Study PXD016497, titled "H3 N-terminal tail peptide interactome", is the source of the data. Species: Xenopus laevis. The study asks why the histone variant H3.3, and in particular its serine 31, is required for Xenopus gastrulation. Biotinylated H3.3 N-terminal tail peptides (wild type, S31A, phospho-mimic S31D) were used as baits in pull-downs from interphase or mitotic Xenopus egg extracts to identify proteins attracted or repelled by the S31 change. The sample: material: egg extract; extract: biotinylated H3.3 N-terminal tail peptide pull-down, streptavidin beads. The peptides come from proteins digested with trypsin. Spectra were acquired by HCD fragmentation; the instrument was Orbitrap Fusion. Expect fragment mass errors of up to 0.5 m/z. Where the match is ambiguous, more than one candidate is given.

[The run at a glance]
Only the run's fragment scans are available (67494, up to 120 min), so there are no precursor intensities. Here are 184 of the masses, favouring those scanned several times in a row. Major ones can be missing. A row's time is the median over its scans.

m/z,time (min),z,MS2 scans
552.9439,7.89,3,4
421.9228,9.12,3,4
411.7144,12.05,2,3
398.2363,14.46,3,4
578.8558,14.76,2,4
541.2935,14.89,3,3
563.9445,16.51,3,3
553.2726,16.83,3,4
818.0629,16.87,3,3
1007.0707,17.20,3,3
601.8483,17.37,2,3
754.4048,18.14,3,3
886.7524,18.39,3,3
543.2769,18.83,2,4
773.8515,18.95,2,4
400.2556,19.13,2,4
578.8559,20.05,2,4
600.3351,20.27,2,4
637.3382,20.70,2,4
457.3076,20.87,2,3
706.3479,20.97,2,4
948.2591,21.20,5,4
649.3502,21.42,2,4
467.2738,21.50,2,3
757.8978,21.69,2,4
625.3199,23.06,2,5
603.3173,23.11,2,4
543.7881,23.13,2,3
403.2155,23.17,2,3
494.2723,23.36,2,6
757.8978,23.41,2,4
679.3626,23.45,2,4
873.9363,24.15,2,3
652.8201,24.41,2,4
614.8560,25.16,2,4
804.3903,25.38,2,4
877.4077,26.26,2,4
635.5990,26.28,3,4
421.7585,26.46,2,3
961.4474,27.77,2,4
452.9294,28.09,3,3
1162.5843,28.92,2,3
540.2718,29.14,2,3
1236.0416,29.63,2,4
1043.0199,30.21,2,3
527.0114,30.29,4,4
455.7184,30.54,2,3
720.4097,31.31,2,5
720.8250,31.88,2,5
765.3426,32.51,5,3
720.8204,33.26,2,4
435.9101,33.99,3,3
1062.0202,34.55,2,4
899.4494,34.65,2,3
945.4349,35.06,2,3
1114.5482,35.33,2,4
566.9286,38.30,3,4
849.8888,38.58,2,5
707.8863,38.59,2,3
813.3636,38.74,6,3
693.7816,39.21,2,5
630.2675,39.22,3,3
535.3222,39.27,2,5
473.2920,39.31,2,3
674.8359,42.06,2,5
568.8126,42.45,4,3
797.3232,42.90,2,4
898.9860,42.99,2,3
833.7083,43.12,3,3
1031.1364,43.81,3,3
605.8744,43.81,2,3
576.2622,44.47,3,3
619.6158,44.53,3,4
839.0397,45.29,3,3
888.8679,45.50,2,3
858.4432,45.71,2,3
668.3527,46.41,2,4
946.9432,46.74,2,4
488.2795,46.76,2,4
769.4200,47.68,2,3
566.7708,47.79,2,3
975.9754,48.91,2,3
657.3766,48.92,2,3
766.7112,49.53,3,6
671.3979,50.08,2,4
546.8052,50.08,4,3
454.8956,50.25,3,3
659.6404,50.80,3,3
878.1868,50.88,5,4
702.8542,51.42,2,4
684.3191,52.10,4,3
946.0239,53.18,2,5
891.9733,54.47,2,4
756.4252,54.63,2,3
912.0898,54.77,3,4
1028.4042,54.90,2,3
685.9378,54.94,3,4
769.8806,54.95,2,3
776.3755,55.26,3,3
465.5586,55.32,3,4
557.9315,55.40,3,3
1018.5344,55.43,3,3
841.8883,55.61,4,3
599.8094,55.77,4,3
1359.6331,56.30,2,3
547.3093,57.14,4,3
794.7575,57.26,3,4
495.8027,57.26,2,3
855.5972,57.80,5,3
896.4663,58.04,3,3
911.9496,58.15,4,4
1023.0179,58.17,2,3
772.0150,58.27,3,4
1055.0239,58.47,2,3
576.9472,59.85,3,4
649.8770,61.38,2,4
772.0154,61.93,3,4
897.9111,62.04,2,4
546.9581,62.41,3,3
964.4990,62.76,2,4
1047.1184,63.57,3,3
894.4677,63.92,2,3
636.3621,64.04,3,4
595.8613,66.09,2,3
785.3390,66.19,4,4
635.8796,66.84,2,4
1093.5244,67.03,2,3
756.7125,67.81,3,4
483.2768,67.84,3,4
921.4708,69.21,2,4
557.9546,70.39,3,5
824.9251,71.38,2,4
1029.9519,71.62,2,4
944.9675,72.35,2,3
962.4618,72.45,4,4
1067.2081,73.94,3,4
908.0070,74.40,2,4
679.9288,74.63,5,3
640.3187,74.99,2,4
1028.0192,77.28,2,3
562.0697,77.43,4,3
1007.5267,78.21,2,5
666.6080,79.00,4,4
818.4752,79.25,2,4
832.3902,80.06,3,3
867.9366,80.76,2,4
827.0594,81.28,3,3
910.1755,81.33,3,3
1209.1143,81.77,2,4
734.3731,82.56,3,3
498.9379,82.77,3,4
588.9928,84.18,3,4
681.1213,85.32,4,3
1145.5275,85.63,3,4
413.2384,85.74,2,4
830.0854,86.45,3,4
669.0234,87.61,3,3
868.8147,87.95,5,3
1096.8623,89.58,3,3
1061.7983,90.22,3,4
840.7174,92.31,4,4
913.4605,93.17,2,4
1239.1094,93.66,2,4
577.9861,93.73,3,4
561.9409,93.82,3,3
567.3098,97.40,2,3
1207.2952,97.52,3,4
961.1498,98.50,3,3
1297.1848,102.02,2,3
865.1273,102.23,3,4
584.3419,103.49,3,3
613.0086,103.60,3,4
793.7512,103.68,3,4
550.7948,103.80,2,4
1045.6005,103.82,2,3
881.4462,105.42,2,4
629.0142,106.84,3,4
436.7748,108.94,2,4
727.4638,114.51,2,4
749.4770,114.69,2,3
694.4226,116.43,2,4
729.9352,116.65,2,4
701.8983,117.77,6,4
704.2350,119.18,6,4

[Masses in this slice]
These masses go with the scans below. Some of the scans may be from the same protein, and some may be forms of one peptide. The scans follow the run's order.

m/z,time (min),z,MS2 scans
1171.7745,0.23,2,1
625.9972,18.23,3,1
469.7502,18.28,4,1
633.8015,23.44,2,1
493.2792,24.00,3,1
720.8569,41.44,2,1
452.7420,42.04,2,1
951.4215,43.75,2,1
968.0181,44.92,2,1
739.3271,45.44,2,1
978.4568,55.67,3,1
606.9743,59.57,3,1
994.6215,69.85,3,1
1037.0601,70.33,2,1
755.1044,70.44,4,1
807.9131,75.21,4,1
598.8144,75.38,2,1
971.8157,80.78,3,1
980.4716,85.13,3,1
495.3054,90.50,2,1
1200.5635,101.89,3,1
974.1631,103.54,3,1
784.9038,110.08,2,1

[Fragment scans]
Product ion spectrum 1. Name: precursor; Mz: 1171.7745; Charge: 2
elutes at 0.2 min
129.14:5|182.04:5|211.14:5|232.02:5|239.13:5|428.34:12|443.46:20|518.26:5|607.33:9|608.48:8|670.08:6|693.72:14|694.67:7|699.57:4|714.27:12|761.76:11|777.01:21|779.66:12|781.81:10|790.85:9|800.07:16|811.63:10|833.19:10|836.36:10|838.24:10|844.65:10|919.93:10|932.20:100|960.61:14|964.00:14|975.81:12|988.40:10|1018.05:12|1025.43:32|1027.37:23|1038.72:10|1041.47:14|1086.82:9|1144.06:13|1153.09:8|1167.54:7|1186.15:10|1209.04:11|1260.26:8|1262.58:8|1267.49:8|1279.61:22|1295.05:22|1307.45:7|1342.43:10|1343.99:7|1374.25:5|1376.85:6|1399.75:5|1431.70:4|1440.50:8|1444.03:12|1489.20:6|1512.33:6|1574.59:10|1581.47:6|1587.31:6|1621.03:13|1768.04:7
Best candidate: no peptide assigned

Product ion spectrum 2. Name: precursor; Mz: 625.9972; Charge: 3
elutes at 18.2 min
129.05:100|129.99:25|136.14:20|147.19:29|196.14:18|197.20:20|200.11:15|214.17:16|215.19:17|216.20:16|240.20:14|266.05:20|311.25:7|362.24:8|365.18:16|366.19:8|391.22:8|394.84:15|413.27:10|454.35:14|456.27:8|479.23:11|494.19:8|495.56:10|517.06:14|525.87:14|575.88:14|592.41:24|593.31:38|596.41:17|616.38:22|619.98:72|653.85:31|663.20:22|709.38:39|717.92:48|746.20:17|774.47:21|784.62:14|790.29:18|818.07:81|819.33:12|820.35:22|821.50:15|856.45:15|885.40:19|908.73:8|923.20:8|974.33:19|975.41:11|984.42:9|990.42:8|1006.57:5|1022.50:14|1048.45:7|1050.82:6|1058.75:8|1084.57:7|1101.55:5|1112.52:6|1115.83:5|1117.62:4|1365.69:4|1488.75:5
Best candidate: QLSLQDDSSRLDGVSKK, probability 99%
Protein: MGC83295 protein (nup205.S, Q642R6)
Fragment matches:
* 147.19 = y1
* 362.24 = y3
* 746.20 = y7
* 495.56 = y9²⁺
* 596.41 = y11²⁺
* 653.85 = y12²⁺
* 717.92 = y13²⁺
* 774.47 = y14²⁺
* 818.07 = y15²⁺
* 974.33 = b9
* 129.05 = y1-H2O
* 885.40 = y8-NH3
* 311.25 = b3-H2O
* 1112.52 = b10-H2O
* 856.45 = b16-H2O²⁺
* 214.17 = a2
* 619.98 = precursor-H2O³⁺
* 975.41 = b9 isotope

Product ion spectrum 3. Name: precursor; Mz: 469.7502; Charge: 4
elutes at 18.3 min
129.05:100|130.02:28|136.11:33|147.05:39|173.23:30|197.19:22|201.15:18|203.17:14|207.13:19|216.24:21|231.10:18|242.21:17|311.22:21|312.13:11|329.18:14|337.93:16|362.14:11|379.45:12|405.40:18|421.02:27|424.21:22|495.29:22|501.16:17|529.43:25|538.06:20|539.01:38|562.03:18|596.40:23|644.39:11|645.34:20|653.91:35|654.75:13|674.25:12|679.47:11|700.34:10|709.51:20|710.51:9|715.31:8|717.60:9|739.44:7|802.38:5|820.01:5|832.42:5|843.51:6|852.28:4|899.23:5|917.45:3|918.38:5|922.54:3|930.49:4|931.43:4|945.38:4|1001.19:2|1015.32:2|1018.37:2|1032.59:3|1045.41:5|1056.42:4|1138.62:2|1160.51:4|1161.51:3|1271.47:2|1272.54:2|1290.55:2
Same neutral mass as scan 2, at another charge and at about the same time. Recurring here: scan 2's y1, y3, y9²⁺, y11²⁺ and y12²⁺.
Best candidate: QLSLQDDSSRLDGVSKK, probability 99%
Protein: MGC83295 protein (nup205.S, Q642R6)
Fragment matches:
* 147.05 = y1
* 362.14 = y3
* 231.10 = y4²⁺
* 495.29 = y9²⁺
* 539.01 = y10²⁺
* 596.40 = y11²⁺
* 653.91 = y12²⁺
* 242.21 = b2
* 329.18 = b3
* 129.05 = y1-H2O
* 311.22 = b3-H2O
* 424.21 = b4-H2O

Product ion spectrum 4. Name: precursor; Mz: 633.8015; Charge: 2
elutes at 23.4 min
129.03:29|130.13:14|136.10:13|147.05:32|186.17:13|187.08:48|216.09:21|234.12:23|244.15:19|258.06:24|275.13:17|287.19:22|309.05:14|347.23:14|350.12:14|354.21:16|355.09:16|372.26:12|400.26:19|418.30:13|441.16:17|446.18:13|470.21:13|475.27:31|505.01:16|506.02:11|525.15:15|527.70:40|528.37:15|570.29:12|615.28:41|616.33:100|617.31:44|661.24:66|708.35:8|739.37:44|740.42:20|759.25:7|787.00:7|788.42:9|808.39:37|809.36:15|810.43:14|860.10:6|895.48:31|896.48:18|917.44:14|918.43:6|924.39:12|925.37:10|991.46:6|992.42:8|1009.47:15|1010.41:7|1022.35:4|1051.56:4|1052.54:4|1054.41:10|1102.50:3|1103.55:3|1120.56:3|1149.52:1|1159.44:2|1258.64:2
Best candidate: EGANSFGESLQK, probability 99%
Protein: MGC83295 protein (nup205.S, Q642R6)
Fragment matches:
* 147.05 = y1
* 275.13 = y2
* 475.27 = y4
* 661.24 = y6
* 808.39 = y7
* 895.48 = y8
* 1009.47 = y9
* 187.08 = b2
* 258.06 = b3
* 372.26 = b4
* 992.42 = b10
* 129.03 = y1-H2O
* 991.46 = y9-H2O
* 354.21 = b4-H2O
* 441.16 = b5-H2O
* 1102.50 = b11-H2O
* 1103.55 = b11-NH3
* 809.36 = y7 isotope
* 896.48 = y8 isotope
* 1010.41 = y9 isotope

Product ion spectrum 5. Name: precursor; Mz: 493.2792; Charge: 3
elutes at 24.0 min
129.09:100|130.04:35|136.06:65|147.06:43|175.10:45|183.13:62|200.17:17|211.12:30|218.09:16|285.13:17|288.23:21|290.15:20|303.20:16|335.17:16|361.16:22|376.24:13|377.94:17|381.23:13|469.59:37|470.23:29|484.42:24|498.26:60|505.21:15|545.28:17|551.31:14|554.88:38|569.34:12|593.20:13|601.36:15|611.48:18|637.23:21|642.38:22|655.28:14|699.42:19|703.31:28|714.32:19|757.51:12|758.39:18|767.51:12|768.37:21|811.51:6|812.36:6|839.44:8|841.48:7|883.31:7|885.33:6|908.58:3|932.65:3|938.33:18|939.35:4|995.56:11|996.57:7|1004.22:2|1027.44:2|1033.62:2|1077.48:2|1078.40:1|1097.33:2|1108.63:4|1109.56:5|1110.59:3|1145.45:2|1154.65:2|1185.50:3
Best candidate: SAPLLGPAQHAVSTK selected as M+1, probability 99%
Protein: Gamma-tubulin complex component (tubgcp2.L, A0A8J0T6B8)
Fragment matches:
* 147.06 = y1
* 335.17 = y3
* 505.21 = y5
* 642.38 = y6
* 841.48 = y8
* 938.33 = y9
* 469.59 = y9²⁺
* 995.56 = y10
* 498.26 = y10²⁺
* 1108.63 = y11
* 554.88 = y11²⁺
* 611.48 = y12²⁺
* 129.09 = y1-H2O
* 939.35 = y9 isotope
* 996.57 = y10 isotope

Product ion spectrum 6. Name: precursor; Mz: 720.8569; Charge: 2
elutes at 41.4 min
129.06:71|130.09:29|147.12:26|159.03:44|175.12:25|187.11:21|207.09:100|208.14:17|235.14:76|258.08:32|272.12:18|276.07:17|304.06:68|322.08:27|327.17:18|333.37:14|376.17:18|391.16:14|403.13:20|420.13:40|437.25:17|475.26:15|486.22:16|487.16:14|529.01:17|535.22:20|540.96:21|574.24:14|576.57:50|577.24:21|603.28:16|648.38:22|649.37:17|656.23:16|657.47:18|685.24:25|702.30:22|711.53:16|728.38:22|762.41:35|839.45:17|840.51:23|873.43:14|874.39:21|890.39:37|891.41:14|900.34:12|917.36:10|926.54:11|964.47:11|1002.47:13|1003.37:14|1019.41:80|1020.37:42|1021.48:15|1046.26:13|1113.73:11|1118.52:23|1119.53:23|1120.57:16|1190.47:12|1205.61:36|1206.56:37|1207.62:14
Best candidate: SFSVEQNLDSSVK selected as M+1, probability 99%
Protein: Gamma-tubulin complex component (tubgcp2.L, A0A8J0T6B8)
Fragment matches:
* 147.12 = y1
* 333.37 = y3
* 420.13 = y4
* 535.22 = y5
* 648.38 = y6
* 762.41 = y7
* 890.39 = y8
* 1019.41 = y9
* 1118.52 = y10
* 1205.61 = y11
* 603.28 = y11²⁺
* 235.14 = b2
* 322.08 = b3
* 129.06 = y1-H2O
* 873.43 = y8-NH3
* 304.06 = b3-H2O
* 1003.37 = b9-NH3
* 207.09 = a2
* 403.13 = b4-H2O or y4-NH3
* 1002.47 = b9-H2O or y9-NH3
* 711.53 = precursor-H2O²⁺
* 891.41 = y8 isotope

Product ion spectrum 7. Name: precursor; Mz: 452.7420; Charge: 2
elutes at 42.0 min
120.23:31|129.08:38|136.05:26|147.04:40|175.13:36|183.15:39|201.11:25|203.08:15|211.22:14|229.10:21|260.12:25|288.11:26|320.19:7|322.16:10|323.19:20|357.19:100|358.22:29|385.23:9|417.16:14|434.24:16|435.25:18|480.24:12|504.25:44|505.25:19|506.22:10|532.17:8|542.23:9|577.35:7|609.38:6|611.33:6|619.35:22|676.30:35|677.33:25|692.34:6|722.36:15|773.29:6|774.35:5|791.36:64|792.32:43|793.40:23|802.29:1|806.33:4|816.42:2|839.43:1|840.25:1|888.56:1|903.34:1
Best candidate: IDGDFPLK, probability 99%
Protein: Density-regulated protein (denr, Q6GLZ1)
Fragment matches:
* 147.04 = y1
* 260.12 = y2
* 357.19 = y3
* 504.25 = y4
* 619.35 = y5
* 676.30 = y6
* 791.36 = y7
* 229.10 = b2
* 129.08 = y1-H2O
* 773.29 = y7-H2O
* 201.11 = a2
* 358.22 = y3 isotope
* 505.25 = y4 isotope

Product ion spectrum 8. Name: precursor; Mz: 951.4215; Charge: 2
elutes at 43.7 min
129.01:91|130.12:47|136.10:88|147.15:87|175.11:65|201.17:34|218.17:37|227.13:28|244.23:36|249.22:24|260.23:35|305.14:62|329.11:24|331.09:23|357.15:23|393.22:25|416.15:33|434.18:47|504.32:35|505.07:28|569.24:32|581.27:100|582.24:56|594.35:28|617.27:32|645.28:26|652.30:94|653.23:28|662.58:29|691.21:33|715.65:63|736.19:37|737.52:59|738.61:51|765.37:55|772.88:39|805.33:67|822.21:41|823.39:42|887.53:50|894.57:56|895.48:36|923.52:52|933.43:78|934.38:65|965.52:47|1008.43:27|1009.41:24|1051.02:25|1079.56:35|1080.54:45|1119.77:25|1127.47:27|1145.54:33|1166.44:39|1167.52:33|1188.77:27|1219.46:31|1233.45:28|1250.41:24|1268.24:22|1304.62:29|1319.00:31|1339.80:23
Best candidate: YLC[Trioxidation]HGNSNAELAFESAK, probability 85%; something else, probability 15%
Protein: MGC83295 protein (nup205.S, Q642R6)
Fragment matches:
* 147.15 = y1
* 218.17 = y2
* 305.14 = y3
* 434.18 = y4
* 581.27 = y5
* 652.30 = y6
* 765.37 = y7
* 894.57 = y8
* 965.52 = y9
* 1079.56 = y10
* 1166.44 = y11
* 736.19 = b6
* 823.39 = b7
* 1008.43 = b9
* 569.24 = b10²⁺
* 1250.41 = b11
* 129.01 = y1-H2O
* 805.33 = b7-H2O
* 1233.45 = b11-NH3
* 1304.62 = b12-NH3
* 249.22 = a2
* 594.35 = a5
* 653.23 = y6 isotope
* 895.48 = y8 isotope
* 1167.52 = y11 isotope

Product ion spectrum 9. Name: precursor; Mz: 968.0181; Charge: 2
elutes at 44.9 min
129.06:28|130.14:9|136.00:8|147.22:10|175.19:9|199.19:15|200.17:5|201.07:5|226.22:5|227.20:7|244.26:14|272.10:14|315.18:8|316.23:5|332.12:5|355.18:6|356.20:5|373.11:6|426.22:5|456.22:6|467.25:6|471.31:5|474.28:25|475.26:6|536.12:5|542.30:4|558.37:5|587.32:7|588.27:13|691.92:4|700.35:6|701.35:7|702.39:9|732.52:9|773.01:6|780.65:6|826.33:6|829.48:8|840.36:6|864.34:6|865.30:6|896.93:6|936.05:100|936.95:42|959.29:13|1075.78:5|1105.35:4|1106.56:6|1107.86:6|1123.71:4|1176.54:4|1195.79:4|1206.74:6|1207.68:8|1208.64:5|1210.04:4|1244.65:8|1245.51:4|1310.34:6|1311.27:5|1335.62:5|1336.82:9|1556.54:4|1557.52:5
Best candidate: LIEDKETLQYLQQNAK selected as M+1, probability 99%
Protein: Gamma-tubulin complex component (tubgcp2.L, A0A8J0T6B8)
Fragment matches:
* 147.22 = y1
* 332.12 = y3
* 588.27 = y5
* 701.35 = y6
* 864.34 = y7
* 1206.74 = y10
* 1335.62 = y11
* 732.52 = y12²⁺
* 227.20 = b2
* 471.31 = b4
* 829.48 = b7
* 129.06 = y1-H2O
* 201.07 = y2-NH3
* 315.18 = y3-NH3
* 199.19 = a2
* 700.35 = a6
* 136.00 = imm(Y)

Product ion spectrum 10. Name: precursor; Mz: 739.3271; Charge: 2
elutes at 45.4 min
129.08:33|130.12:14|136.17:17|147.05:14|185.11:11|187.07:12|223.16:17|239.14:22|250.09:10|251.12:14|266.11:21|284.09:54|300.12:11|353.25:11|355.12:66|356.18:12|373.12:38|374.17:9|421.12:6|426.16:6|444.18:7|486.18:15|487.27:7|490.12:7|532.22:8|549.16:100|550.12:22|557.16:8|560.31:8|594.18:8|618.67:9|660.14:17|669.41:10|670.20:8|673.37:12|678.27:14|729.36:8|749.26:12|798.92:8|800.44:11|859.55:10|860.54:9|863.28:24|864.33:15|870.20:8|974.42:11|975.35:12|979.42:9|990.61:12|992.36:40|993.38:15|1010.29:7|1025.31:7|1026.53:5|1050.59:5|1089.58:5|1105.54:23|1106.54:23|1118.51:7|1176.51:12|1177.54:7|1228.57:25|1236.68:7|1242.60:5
Best candidate: [Acetyl]-ASTAIENAEPSDCK, probability 99%
Protein: Density-regulated protein (denr, Q6GLZ1)
Fragment matches:
* 147.05 = y1
* 250.09 = y2
* 549.16 = y5
* 678.27 = y6
* 749.26 = y7
* 863.28 = y8
* 992.36 = y9
* 1105.54 = y10
* 1176.51 = y11
* 373.12 = b4
* 486.18 = b5
* 729.36 = b7
* 800.44 = b8
* 1228.57 = b12
* 129.08 = y1-H2O
* 532.22 = y5-NH3
* 660.14 = y6-H2O
* 975.35 = y9-NH3
* 284.09 = b3-H2O
* 355.12 = b4-H2O
* 356.18 = b4-H2O isotope
* 374.17 = b4 isotope
* 550.12 = y5 isotope
* 864.33 = y8 isotope
* 993.38 = y9 isotope
* 1177.54 = y11 isotope

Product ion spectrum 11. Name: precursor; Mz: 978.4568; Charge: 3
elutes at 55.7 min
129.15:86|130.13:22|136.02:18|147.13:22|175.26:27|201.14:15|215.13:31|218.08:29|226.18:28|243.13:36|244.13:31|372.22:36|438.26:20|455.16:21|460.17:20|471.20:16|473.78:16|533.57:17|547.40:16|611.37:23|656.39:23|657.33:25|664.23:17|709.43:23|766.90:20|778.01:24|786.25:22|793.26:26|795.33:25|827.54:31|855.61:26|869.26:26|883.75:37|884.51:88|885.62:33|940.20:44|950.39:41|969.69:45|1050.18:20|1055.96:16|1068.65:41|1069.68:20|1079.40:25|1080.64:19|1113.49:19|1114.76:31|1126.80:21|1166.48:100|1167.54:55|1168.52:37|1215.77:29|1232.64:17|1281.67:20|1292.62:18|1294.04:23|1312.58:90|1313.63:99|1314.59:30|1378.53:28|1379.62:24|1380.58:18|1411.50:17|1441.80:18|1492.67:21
Best candidate: LEEMGFKDTDPDNKPFSLQETYEAK selected as M+1, probability 90%; LEEMGFKDTDPDNKPFSLQ[Deamidated]ETYEAK, probability 10%
Deamidation and a 13C precursor both add about 1 Da.
Protein: Septin 11 S homeolog isoform X1 (septin11.S, A0A8J1LQ52)
Fragment matches, taking the likeliest candidate:
* 147.13 = y1
* 218.08 = y2
* 611.37 = y5
* 1068.65 = y9
* 1312.58 = y11
* 778.01 = y13²⁺
* 883.75 = y15²⁺
* 1113.49 = y19²⁺
* 1215.77 = y21²⁺
* 243.13 = b2
* 372.22 = b3
* 950.39 = b8
* 1166.48 = b10
* 1378.53 = b12
* 1492.67 = b13
* 1294.04 = b22²⁺
* 129.15 = y1-H2O
* 201.14 = y2-NH3
* 215.13 = a2
* 136.02 = imm(Y)
* 1069.68 = y9 isotope
* 1167.54 = b10 isotope
* 1379.62 = b12 isotope

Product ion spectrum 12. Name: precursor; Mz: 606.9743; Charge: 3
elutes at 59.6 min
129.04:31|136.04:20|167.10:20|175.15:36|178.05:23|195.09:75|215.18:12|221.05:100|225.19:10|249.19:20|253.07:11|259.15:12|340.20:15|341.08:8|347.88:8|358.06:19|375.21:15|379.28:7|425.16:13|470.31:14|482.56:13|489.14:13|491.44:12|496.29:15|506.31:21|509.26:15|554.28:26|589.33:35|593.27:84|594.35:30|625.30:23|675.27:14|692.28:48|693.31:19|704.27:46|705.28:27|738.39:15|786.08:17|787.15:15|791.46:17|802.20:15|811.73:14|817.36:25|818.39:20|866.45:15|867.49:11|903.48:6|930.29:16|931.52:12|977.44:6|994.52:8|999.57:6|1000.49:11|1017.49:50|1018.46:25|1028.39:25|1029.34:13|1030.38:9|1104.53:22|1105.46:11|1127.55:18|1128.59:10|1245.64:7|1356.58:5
Best candidate: TFTLDHSPEVVSMVTR, probability 99%
Protein: MGC83295 protein (nup205.S, Q642R6)
Fragment matches:
* 175.15 = y1
* 375.21 = y3
* 506.31 = y4
* 593.27 = y5
* 692.28 = y6
* 791.46 = y7
* 1017.49 = y9
* 509.26 = y9²⁺
* 1104.53 = y10
* 1356.58 = y12
* 786.08 = y14²⁺
* 249.19 = b2
* 802.20 = b7
* 1028.39 = b9
* 1127.55 = b10
* 259.15 = y2-NH3
* 489.14 = y4-NH3
* 675.27 = y6-NH3
* 903.48 = y8-NH3
* 999.57 = y9-H2O
* 221.05 = a2
* 358.06 = b6²⁺ or y3-NH3
* 594.35 = y5 isotope
* 693.31 = y6 isotope
* 1018.46 = y9 isotope
* 1029.34 = b9 isotope
* 1105.46 = y10 isotope
* 1128.59 = b10 isotope

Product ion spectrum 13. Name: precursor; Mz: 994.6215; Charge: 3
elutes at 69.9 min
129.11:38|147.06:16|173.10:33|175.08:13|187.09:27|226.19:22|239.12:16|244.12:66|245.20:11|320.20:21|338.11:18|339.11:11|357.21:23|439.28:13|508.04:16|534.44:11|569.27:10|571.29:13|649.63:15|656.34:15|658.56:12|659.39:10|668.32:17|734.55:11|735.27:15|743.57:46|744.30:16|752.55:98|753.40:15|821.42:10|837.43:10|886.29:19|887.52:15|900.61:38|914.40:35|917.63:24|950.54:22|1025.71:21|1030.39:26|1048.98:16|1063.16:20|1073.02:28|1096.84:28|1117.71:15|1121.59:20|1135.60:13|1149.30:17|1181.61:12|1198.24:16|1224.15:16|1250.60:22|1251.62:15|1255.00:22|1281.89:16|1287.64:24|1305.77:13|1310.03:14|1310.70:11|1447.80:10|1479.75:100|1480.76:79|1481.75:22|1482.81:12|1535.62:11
Best candidate: no peptide assigned

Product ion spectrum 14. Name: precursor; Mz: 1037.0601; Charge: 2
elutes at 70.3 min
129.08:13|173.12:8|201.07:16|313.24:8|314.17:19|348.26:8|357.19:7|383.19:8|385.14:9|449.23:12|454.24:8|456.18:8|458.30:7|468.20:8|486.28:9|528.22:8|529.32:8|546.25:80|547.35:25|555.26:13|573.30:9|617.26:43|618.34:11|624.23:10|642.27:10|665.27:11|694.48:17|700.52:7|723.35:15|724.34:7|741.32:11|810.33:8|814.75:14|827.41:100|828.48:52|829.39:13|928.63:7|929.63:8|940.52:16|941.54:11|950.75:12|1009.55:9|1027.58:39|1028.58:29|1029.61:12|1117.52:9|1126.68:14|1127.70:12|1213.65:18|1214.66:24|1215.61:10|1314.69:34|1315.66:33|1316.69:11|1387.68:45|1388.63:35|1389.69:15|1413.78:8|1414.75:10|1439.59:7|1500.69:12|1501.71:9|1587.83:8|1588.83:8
Best candidate: AELATSSVTSVSLPIAPNTSK, probability 99%
Protein: Gamma-tubulin complex component (tubgcp2.L, A0A8J0T6B8)
Fragment matches:
* 449.23 = y4
* 546.25 = y5
* 617.26 = y6
* 827.41 = y8
* 940.52 = y9
* 1027.58 = y10
* 1126.68 = y11
* 1213.65 = y12
* 1314.69 = y13
* 1413.78 = y14
* 1500.69 = y15
* 1587.83 = y16
* 201.07 = b2
* 314.17 = b3
* 385.14 = b4
* 486.28 = b5
* 573.30 = b6
* 129.08 = y1-H2O
* 528.22 = y5-H2O
* 529.32 = y5-NH3
* 810.33 = y8-NH3
* 1009.55 = y10-H2O
* 468.20 = b5-H2O
* 555.26 = b6-H2O
* 642.27 = b7-H2O
* 741.32 = b8-H2O
* 929.63 = b10-H2O
* 173.12 = a2
* 357.19 = a4
* 458.30 = a5
* 547.35 = y5 isotope
* 618.34 = y6 isotope
* 828.48 = y8 isotope
* 941.54 = y9 isotope
* 1028.58 = y10 isotope
* 1127.70 = y11 isotope
* 1315.66 = y13 isotope
* 1501.71 = y15 isotope
* 1588.83 = y16 isotope

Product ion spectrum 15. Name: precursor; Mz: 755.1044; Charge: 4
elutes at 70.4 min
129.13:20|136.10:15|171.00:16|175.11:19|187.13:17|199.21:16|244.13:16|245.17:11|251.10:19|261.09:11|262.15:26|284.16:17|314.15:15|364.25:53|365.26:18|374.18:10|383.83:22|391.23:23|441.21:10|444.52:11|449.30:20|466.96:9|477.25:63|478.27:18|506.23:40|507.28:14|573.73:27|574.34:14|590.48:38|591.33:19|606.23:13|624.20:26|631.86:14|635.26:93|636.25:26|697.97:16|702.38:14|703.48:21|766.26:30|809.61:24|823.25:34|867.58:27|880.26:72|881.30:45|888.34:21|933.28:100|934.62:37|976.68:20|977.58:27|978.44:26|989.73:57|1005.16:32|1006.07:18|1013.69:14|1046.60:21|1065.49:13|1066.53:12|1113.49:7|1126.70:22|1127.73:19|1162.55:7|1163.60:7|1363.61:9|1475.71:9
Best candidate: LLHLLLDDMPTRPYSADGEGGMEDESR, probability 99%
Protein: MGC83295 protein (nup205.S, Q642R6)
Fragment matches:
* 175.11 = y1
* 262.15 = y2
* 391.23 = y3
* 506.23 = y4
* 635.26 = y5
* 766.26 = y6
* 383.83 = y6²⁺
* 823.25 = y7
* 880.26 = y8
* 977.58 = y18²⁺
* 364.25 = b3
* 477.25 = b4
* 590.48 = b5
* 703.48 = b6
* 631.86 = b11²⁺
* 976.68 = b17²⁺
* 1005.16 = b18²⁺
* 1126.70 = b21²⁺
* 244.13 = y2-H2O
* 374.18 = y3-NH3
* 1046.60 = b9-H2O
* 199.21 = a2
* 449.30 = a4
* 136.10 = imm(Y)
* 365.26 = b3 isotope
* 478.27 = b4 isotope
* 507.28 = y4 isotope
* 591.33 = b5 isotope
* 636.25 = y5 isotope
* 881.30 = y8 isotope

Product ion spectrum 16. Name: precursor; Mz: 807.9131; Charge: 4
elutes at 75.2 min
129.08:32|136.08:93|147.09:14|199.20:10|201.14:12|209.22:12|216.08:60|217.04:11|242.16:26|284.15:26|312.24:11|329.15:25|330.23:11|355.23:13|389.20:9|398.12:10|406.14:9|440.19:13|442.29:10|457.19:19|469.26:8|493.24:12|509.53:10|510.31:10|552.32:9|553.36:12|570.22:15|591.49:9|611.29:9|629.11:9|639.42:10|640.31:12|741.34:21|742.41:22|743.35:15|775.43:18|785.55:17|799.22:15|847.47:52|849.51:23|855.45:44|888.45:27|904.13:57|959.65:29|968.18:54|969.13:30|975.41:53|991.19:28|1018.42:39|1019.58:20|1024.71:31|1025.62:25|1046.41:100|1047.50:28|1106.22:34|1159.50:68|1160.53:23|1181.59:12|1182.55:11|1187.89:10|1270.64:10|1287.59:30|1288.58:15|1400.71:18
Best candidate: AHLYGSLLYYLQIAQRPDEPDTLESAHK, probability 99%
Protein: MGC83295 protein (nup205.S, Q642R6)
Fragment matches:
* 147.09 = y1
* 284.15 = y2
* 355.23 = y3
* 442.29 = y4
* 785.55 = y7
* 847.47 = y15²⁺
* 904.13 = y16²⁺
* 968.18 = y17²⁺
* 1024.71 = y18²⁺
* 1106.22 = y19²⁺
* 1187.89 = y20²⁺
* 209.22 = b2
* 629.11 = b6
* 742.41 = b7
* 855.45 = b8
* 1018.42 = b9
* 1181.59 = b10
* 591.49 = b10²⁺
* 129.08 = y1-H2O
* 611.29 = b6-H2O
* 136.08 = imm(Y)
* 1019.58 = b9 isotope
* 1182.55 = b10 isotope

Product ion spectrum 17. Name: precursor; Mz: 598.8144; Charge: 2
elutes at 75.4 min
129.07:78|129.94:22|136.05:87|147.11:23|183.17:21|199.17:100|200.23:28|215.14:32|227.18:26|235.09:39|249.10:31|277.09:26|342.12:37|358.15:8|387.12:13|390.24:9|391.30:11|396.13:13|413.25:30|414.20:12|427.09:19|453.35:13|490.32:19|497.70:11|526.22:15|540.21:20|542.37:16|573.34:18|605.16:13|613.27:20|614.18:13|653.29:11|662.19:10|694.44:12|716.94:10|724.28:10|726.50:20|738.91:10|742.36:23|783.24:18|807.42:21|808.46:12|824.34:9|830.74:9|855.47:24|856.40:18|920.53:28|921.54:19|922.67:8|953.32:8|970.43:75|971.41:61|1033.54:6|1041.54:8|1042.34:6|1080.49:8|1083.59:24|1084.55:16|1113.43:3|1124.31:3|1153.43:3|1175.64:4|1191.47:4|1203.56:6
Best candidate: LLDIESLYCK, probability 99%
Protein: MGC83295 protein (nup205.S, Q642R6)
Fragment matches:
* 147.11 = y1
* 413.25 = y3
* 526.22 = y4
* 613.27 = y5
* 742.36 = y6
* 855.47 = y7
* 970.43 = y8
* 1083.59 = y9
* 542.37 = y9²⁺
* 227.18 = b2
* 342.12 = b3
* 129.07 = y1-H2O
* 396.13 = y3-NH3
* 653.29 = b6-H2O
* 1033.54 = b9-NH3
* 199.17 = a2
* 136.05 = imm(Y)
* 1084.55 = y9 isotope

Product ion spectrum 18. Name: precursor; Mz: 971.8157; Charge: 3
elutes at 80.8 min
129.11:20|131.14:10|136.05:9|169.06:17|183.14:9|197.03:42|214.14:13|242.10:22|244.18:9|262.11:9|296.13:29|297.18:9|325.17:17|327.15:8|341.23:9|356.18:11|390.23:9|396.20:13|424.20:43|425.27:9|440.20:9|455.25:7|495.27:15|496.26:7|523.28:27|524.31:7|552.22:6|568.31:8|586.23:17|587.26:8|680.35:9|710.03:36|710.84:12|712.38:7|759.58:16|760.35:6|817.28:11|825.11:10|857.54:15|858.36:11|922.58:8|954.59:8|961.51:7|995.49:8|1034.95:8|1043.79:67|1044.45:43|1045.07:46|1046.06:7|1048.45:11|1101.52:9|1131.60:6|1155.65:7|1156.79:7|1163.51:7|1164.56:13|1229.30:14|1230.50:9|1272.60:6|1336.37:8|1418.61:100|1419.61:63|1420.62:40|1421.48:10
Best candidate: LQNVEQLPPDEIKELCQSEMPVGADK selected as M+3, probability 90%
Protein: MGC83295 protein (nup205.S, Q642R6)
Fragment matches:
* 262.11 = y2
* 390.23 = y4
* 586.23 = y6
* 424.20 = y8²⁺
* 1164.56 = y11
* 1043.79 = y19²⁺
* 242.10 = b2
* 356.18 = b3
* 455.25 = b4
* 712.38 = b6
* 922.58 = b8
* 817.28 = b14²⁺
* 1163.51 = b20²⁺
* 129.11 = y1-H2O
* 244.18 = y2-H2O
* 568.31 = y6-H2O
* 1044.45 = y10-NH3
* 214.14 = a2
* 587.26 = y6 isotope

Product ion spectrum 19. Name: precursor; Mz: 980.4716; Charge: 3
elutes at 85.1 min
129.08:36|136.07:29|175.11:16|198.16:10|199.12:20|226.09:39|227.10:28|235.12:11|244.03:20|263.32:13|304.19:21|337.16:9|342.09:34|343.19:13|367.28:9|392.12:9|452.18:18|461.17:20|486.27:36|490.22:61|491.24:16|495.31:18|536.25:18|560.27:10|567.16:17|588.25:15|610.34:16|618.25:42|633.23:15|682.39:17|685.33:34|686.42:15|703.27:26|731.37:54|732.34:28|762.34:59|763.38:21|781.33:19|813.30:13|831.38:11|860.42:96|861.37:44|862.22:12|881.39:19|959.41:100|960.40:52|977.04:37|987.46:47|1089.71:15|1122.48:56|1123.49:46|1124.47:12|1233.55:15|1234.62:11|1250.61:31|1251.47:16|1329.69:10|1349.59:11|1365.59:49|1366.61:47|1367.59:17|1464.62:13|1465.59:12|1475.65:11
Best candidate: LLKDYEPQPEDFVDQYVELQGEER, probability 99%
Protein: MGC83295 protein (nup205.S, Q642R6)
Fragment matches:
* 175.11 = y1
* 304.19 = y2
* 490.22 = y4
* 618.25 = y5
* 731.37 = y6
* 860.42 = y7
* 959.41 = y8
* 1122.48 = y9
* 1250.61 = y10
* 1365.59 = y11
* 1464.62 = y12
* 977.04 = y16²⁺
* 1089.71 = y18²⁺
* 633.23 = b5
* 762.34 = b6
* 987.46 = b8
* 1475.65 = b12
* 1233.55 = y10-NH3
* 337.16 = b3-H2O
* 452.18 = b4-H2O
* 199.12 = a2
* 831.38 = a7
* 136.07 = imm(Y)
* 491.24 = y4 isotope
* 732.34 = y6 isotope
* 763.38 = b6 isotope
* 861.37 = y7 isotope
* 960.40 = y8 isotope
* 1123.49 = y9 isotope
* 1234.62 = y10-NH3 isotope
* 1251.47 = y10 isotope
* 1366.61 = y11 isotope
* 1465.59 = y12 isotope

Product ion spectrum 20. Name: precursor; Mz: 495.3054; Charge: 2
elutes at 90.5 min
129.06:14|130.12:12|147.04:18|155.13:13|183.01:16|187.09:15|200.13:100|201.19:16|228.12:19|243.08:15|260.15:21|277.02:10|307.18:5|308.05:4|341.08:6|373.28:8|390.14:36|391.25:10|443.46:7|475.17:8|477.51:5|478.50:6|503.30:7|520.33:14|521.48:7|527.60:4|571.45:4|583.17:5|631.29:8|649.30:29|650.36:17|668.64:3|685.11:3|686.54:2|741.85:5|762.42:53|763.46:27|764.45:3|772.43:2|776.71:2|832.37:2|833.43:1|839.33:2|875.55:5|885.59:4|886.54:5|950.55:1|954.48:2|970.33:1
Best candidate: NLLEFILK, probability 99%
Protein: MGC83295 protein (nup205.S, Q642R6)
Fragment matches:
* 147.04 = y1
* 260.15 = y2
* 373.28 = y3
* 520.33 = y4
* 649.30 = y5
* 762.42 = y6
* 875.55 = y7
* 228.12 = b2
* 341.08 = b3
* 129.06 = y1-H2O
* 243.08 = y2-NH3
* 503.30 = y4-NH3
* 631.29 = y5-H2O
* 200.13 = a2
* 763.46 = y6 isotope

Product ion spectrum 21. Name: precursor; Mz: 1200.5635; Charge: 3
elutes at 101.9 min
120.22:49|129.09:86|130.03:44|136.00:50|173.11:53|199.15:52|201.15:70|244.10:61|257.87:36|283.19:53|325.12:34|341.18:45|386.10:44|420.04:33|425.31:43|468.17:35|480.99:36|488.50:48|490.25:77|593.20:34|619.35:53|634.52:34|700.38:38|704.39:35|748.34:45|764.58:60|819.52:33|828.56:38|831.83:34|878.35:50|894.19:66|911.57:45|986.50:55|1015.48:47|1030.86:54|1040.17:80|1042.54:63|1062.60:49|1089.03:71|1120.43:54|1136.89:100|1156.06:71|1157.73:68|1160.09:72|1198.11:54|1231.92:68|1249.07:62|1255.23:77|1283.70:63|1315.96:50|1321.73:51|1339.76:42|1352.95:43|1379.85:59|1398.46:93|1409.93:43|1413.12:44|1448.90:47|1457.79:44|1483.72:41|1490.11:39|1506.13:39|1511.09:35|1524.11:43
Best candidate: SLALTLEKETAQLEQVFGNEDNEYEEESPMR, probability 90%
Protein: SKA complex subunit 3 (ska3, B1H1S4)
Fragment matches:
* 490.25 = y4
* 619.35 = y5
* 748.34 = y6
* 1283.70 = y10
* 1398.46 = y11
* 201.15 = b2
* 1157.73 = b11
* 828.56 = b15²⁺
* 878.35 = b16²⁺
* 173.11 = a2
* 244.10 = a3
* 764.58 = b14²⁺ or y12²⁺
* 120.22 = imm(F)
* 136.00 = imm(Y)

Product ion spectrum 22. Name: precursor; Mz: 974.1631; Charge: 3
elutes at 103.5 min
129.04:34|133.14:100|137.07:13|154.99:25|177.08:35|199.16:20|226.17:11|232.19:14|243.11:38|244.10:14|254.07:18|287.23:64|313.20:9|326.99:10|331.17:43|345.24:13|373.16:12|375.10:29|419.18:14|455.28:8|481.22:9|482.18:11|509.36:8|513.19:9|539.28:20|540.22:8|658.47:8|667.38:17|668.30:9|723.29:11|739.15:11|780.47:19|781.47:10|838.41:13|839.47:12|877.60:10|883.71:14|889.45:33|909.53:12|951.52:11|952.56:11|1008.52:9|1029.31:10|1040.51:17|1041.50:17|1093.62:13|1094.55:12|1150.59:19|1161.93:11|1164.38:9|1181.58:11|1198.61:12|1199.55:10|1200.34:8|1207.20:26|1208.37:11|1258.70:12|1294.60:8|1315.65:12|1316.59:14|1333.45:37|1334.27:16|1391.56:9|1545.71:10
Best candidate: AALPGVLNELDIGLNDGSMMELQGHIGR, probability 90%
Protein: MGC83295 protein (nup205.S, Q642R6)
Fragment matches:
* 232.19 = y2
* 345.24 = y3
* 482.18 = y4
* 539.28 = y5
* 667.38 = y6
* 780.47 = y7
* 909.53 = y8
* 455.28 = y8²⁺
* 1040.51 = y9
* 1258.70 = y11
* 1315.65 = y12
* 658.47 = y12²⁺
* 1333.45 = y25²⁺
* 889.45 = y25³⁺
* 177.08 = b4²⁺
* 509.36 = b6
* 1093.62 = b11
* 540.22 = y5 isotope
* 668.30 = y6 isotope
* 781.47 = y7 isotope

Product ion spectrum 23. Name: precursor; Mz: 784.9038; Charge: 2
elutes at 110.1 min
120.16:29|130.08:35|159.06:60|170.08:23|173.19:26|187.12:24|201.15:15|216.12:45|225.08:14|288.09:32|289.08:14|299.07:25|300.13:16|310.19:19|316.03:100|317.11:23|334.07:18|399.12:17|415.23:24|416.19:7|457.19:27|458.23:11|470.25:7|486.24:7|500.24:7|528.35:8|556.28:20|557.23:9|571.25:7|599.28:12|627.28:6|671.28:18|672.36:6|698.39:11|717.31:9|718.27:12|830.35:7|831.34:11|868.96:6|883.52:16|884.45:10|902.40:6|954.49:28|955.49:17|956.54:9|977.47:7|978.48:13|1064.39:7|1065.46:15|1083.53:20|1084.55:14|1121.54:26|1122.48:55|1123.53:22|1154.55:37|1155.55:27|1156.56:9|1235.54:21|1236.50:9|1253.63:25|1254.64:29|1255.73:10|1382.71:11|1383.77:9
Best candidate: WEVAEAVLDVFYK, probability 99%
Protein: MGC83295 protein (nup205.S, Q642R6)
Fragment matches:
* 310.19 = y2
* 457.19 = y3
* 556.28 = y4
* 671.28 = y5
* 883.52 = y7
* 954.49 = y8
* 1083.53 = y9
* 1154.55 = y10
* 1253.63 = y11
* 627.28 = y11²⁺
* 1382.71 = y12
* 316.03 = b2
* 415.23 = b3
* 486.24 = b4
* 130.08 = y1-NH3
* 288.09 = a2
* 120.16 = imm(F)
* 416.19 = b3 isotope
* 557.23 = y4 isotope
* 672.36 = y5 isotope
* 884.45 = y7 isotope
* 955.49 = y8 isotope
* 1084.55 = y9 isotope
* 1155.55 = y10 isotope
* 1383.77 = y12 isotope

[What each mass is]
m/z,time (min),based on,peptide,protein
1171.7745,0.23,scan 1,unknown,-
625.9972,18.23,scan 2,QLSLQDDSSRLDGVSKK,nup205.S
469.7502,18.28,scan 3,QLSLQDDSSRLDGVSKK,nup205.S
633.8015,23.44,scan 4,EGANSFGESLQK,nup205.S
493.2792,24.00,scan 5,SAPLLGPAQHAVSTK selected as M+1,tubgcp2.L
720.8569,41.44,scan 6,SFSVEQNLDSSVK selected as M+1,tubgcp2.L
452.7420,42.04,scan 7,IDGDFPLK,denr
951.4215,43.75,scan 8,YLC[Trioxidation]HGNSNAELAFESAK,nup205.S
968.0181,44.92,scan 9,LIEDKETLQYLQQNAK selected as M+1,tubgcp2.L
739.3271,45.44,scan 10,[Acetyl]-ASTAIENAEPSDCK,denr
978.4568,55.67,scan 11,LEEMGFKDTDPDNKPFSLQETYEAK selected as M+1,septin11.S
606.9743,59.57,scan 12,TFTLDHSPEVVSMVTR,nup205.S
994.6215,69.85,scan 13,unknown,-
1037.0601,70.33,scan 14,AELATSSVTSVSLPIAPNTSK,tubgcp2.L
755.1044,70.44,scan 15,LLHLLLDDMPTRPYSADGEGGMEDESR,nup205.S
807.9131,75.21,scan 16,AHLYGSLLYYLQIAQRPDEPDTLESAHK,nup205.S
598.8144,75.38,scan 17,LLDIESLYCK,nup205.S
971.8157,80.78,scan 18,LQNVEQLPPDEIKELCQSEMPVGADK selected as M+3,nup205.S
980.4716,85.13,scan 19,LLKDYEPQPEDFVDQYVELQGEER,nup205.S
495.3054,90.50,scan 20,NLLEFILK,nup205.S
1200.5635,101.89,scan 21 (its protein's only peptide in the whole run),SLALTLEKETAQLEQVFGNEDNEYEEESPMR,ska3 (rests on one peptide)
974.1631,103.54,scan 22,AALPGVLNELDIGLNDGSMMELQGHIGR,nup205.S
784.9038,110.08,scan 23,WEVAEAVLDVFYK,nup205.S

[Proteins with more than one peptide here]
- Scans 2, 3, 4, 8, 12, 15, 16, 17, 18, 19, 20, 22 and 23: 12 peptides of MGC83295 protein (nup205.S, Q642R6). These scans cover residues 157-172, 756-792, 899-915, 1136-1162, 1401-1408, 1418-1445, 1682-1709, 1729-1745, 1839-1864, 1965-1976 and 1978-1987 of its 2011 residues.
- Scans 5, 6, 9 and 14: 4 peptides of Gamma-tubulin complex component (tubgcp2.L, A0A8J0T6B8). These scans cover residues 88-103, 106-126, 244-256 and 882-896 of its 896 residues.
- Scans 7 and 10: 2 peptides of Density-regulated protein (denr, Q6GLZ1). These scans cover residues 2-15 and 23-30 of its 198 residues.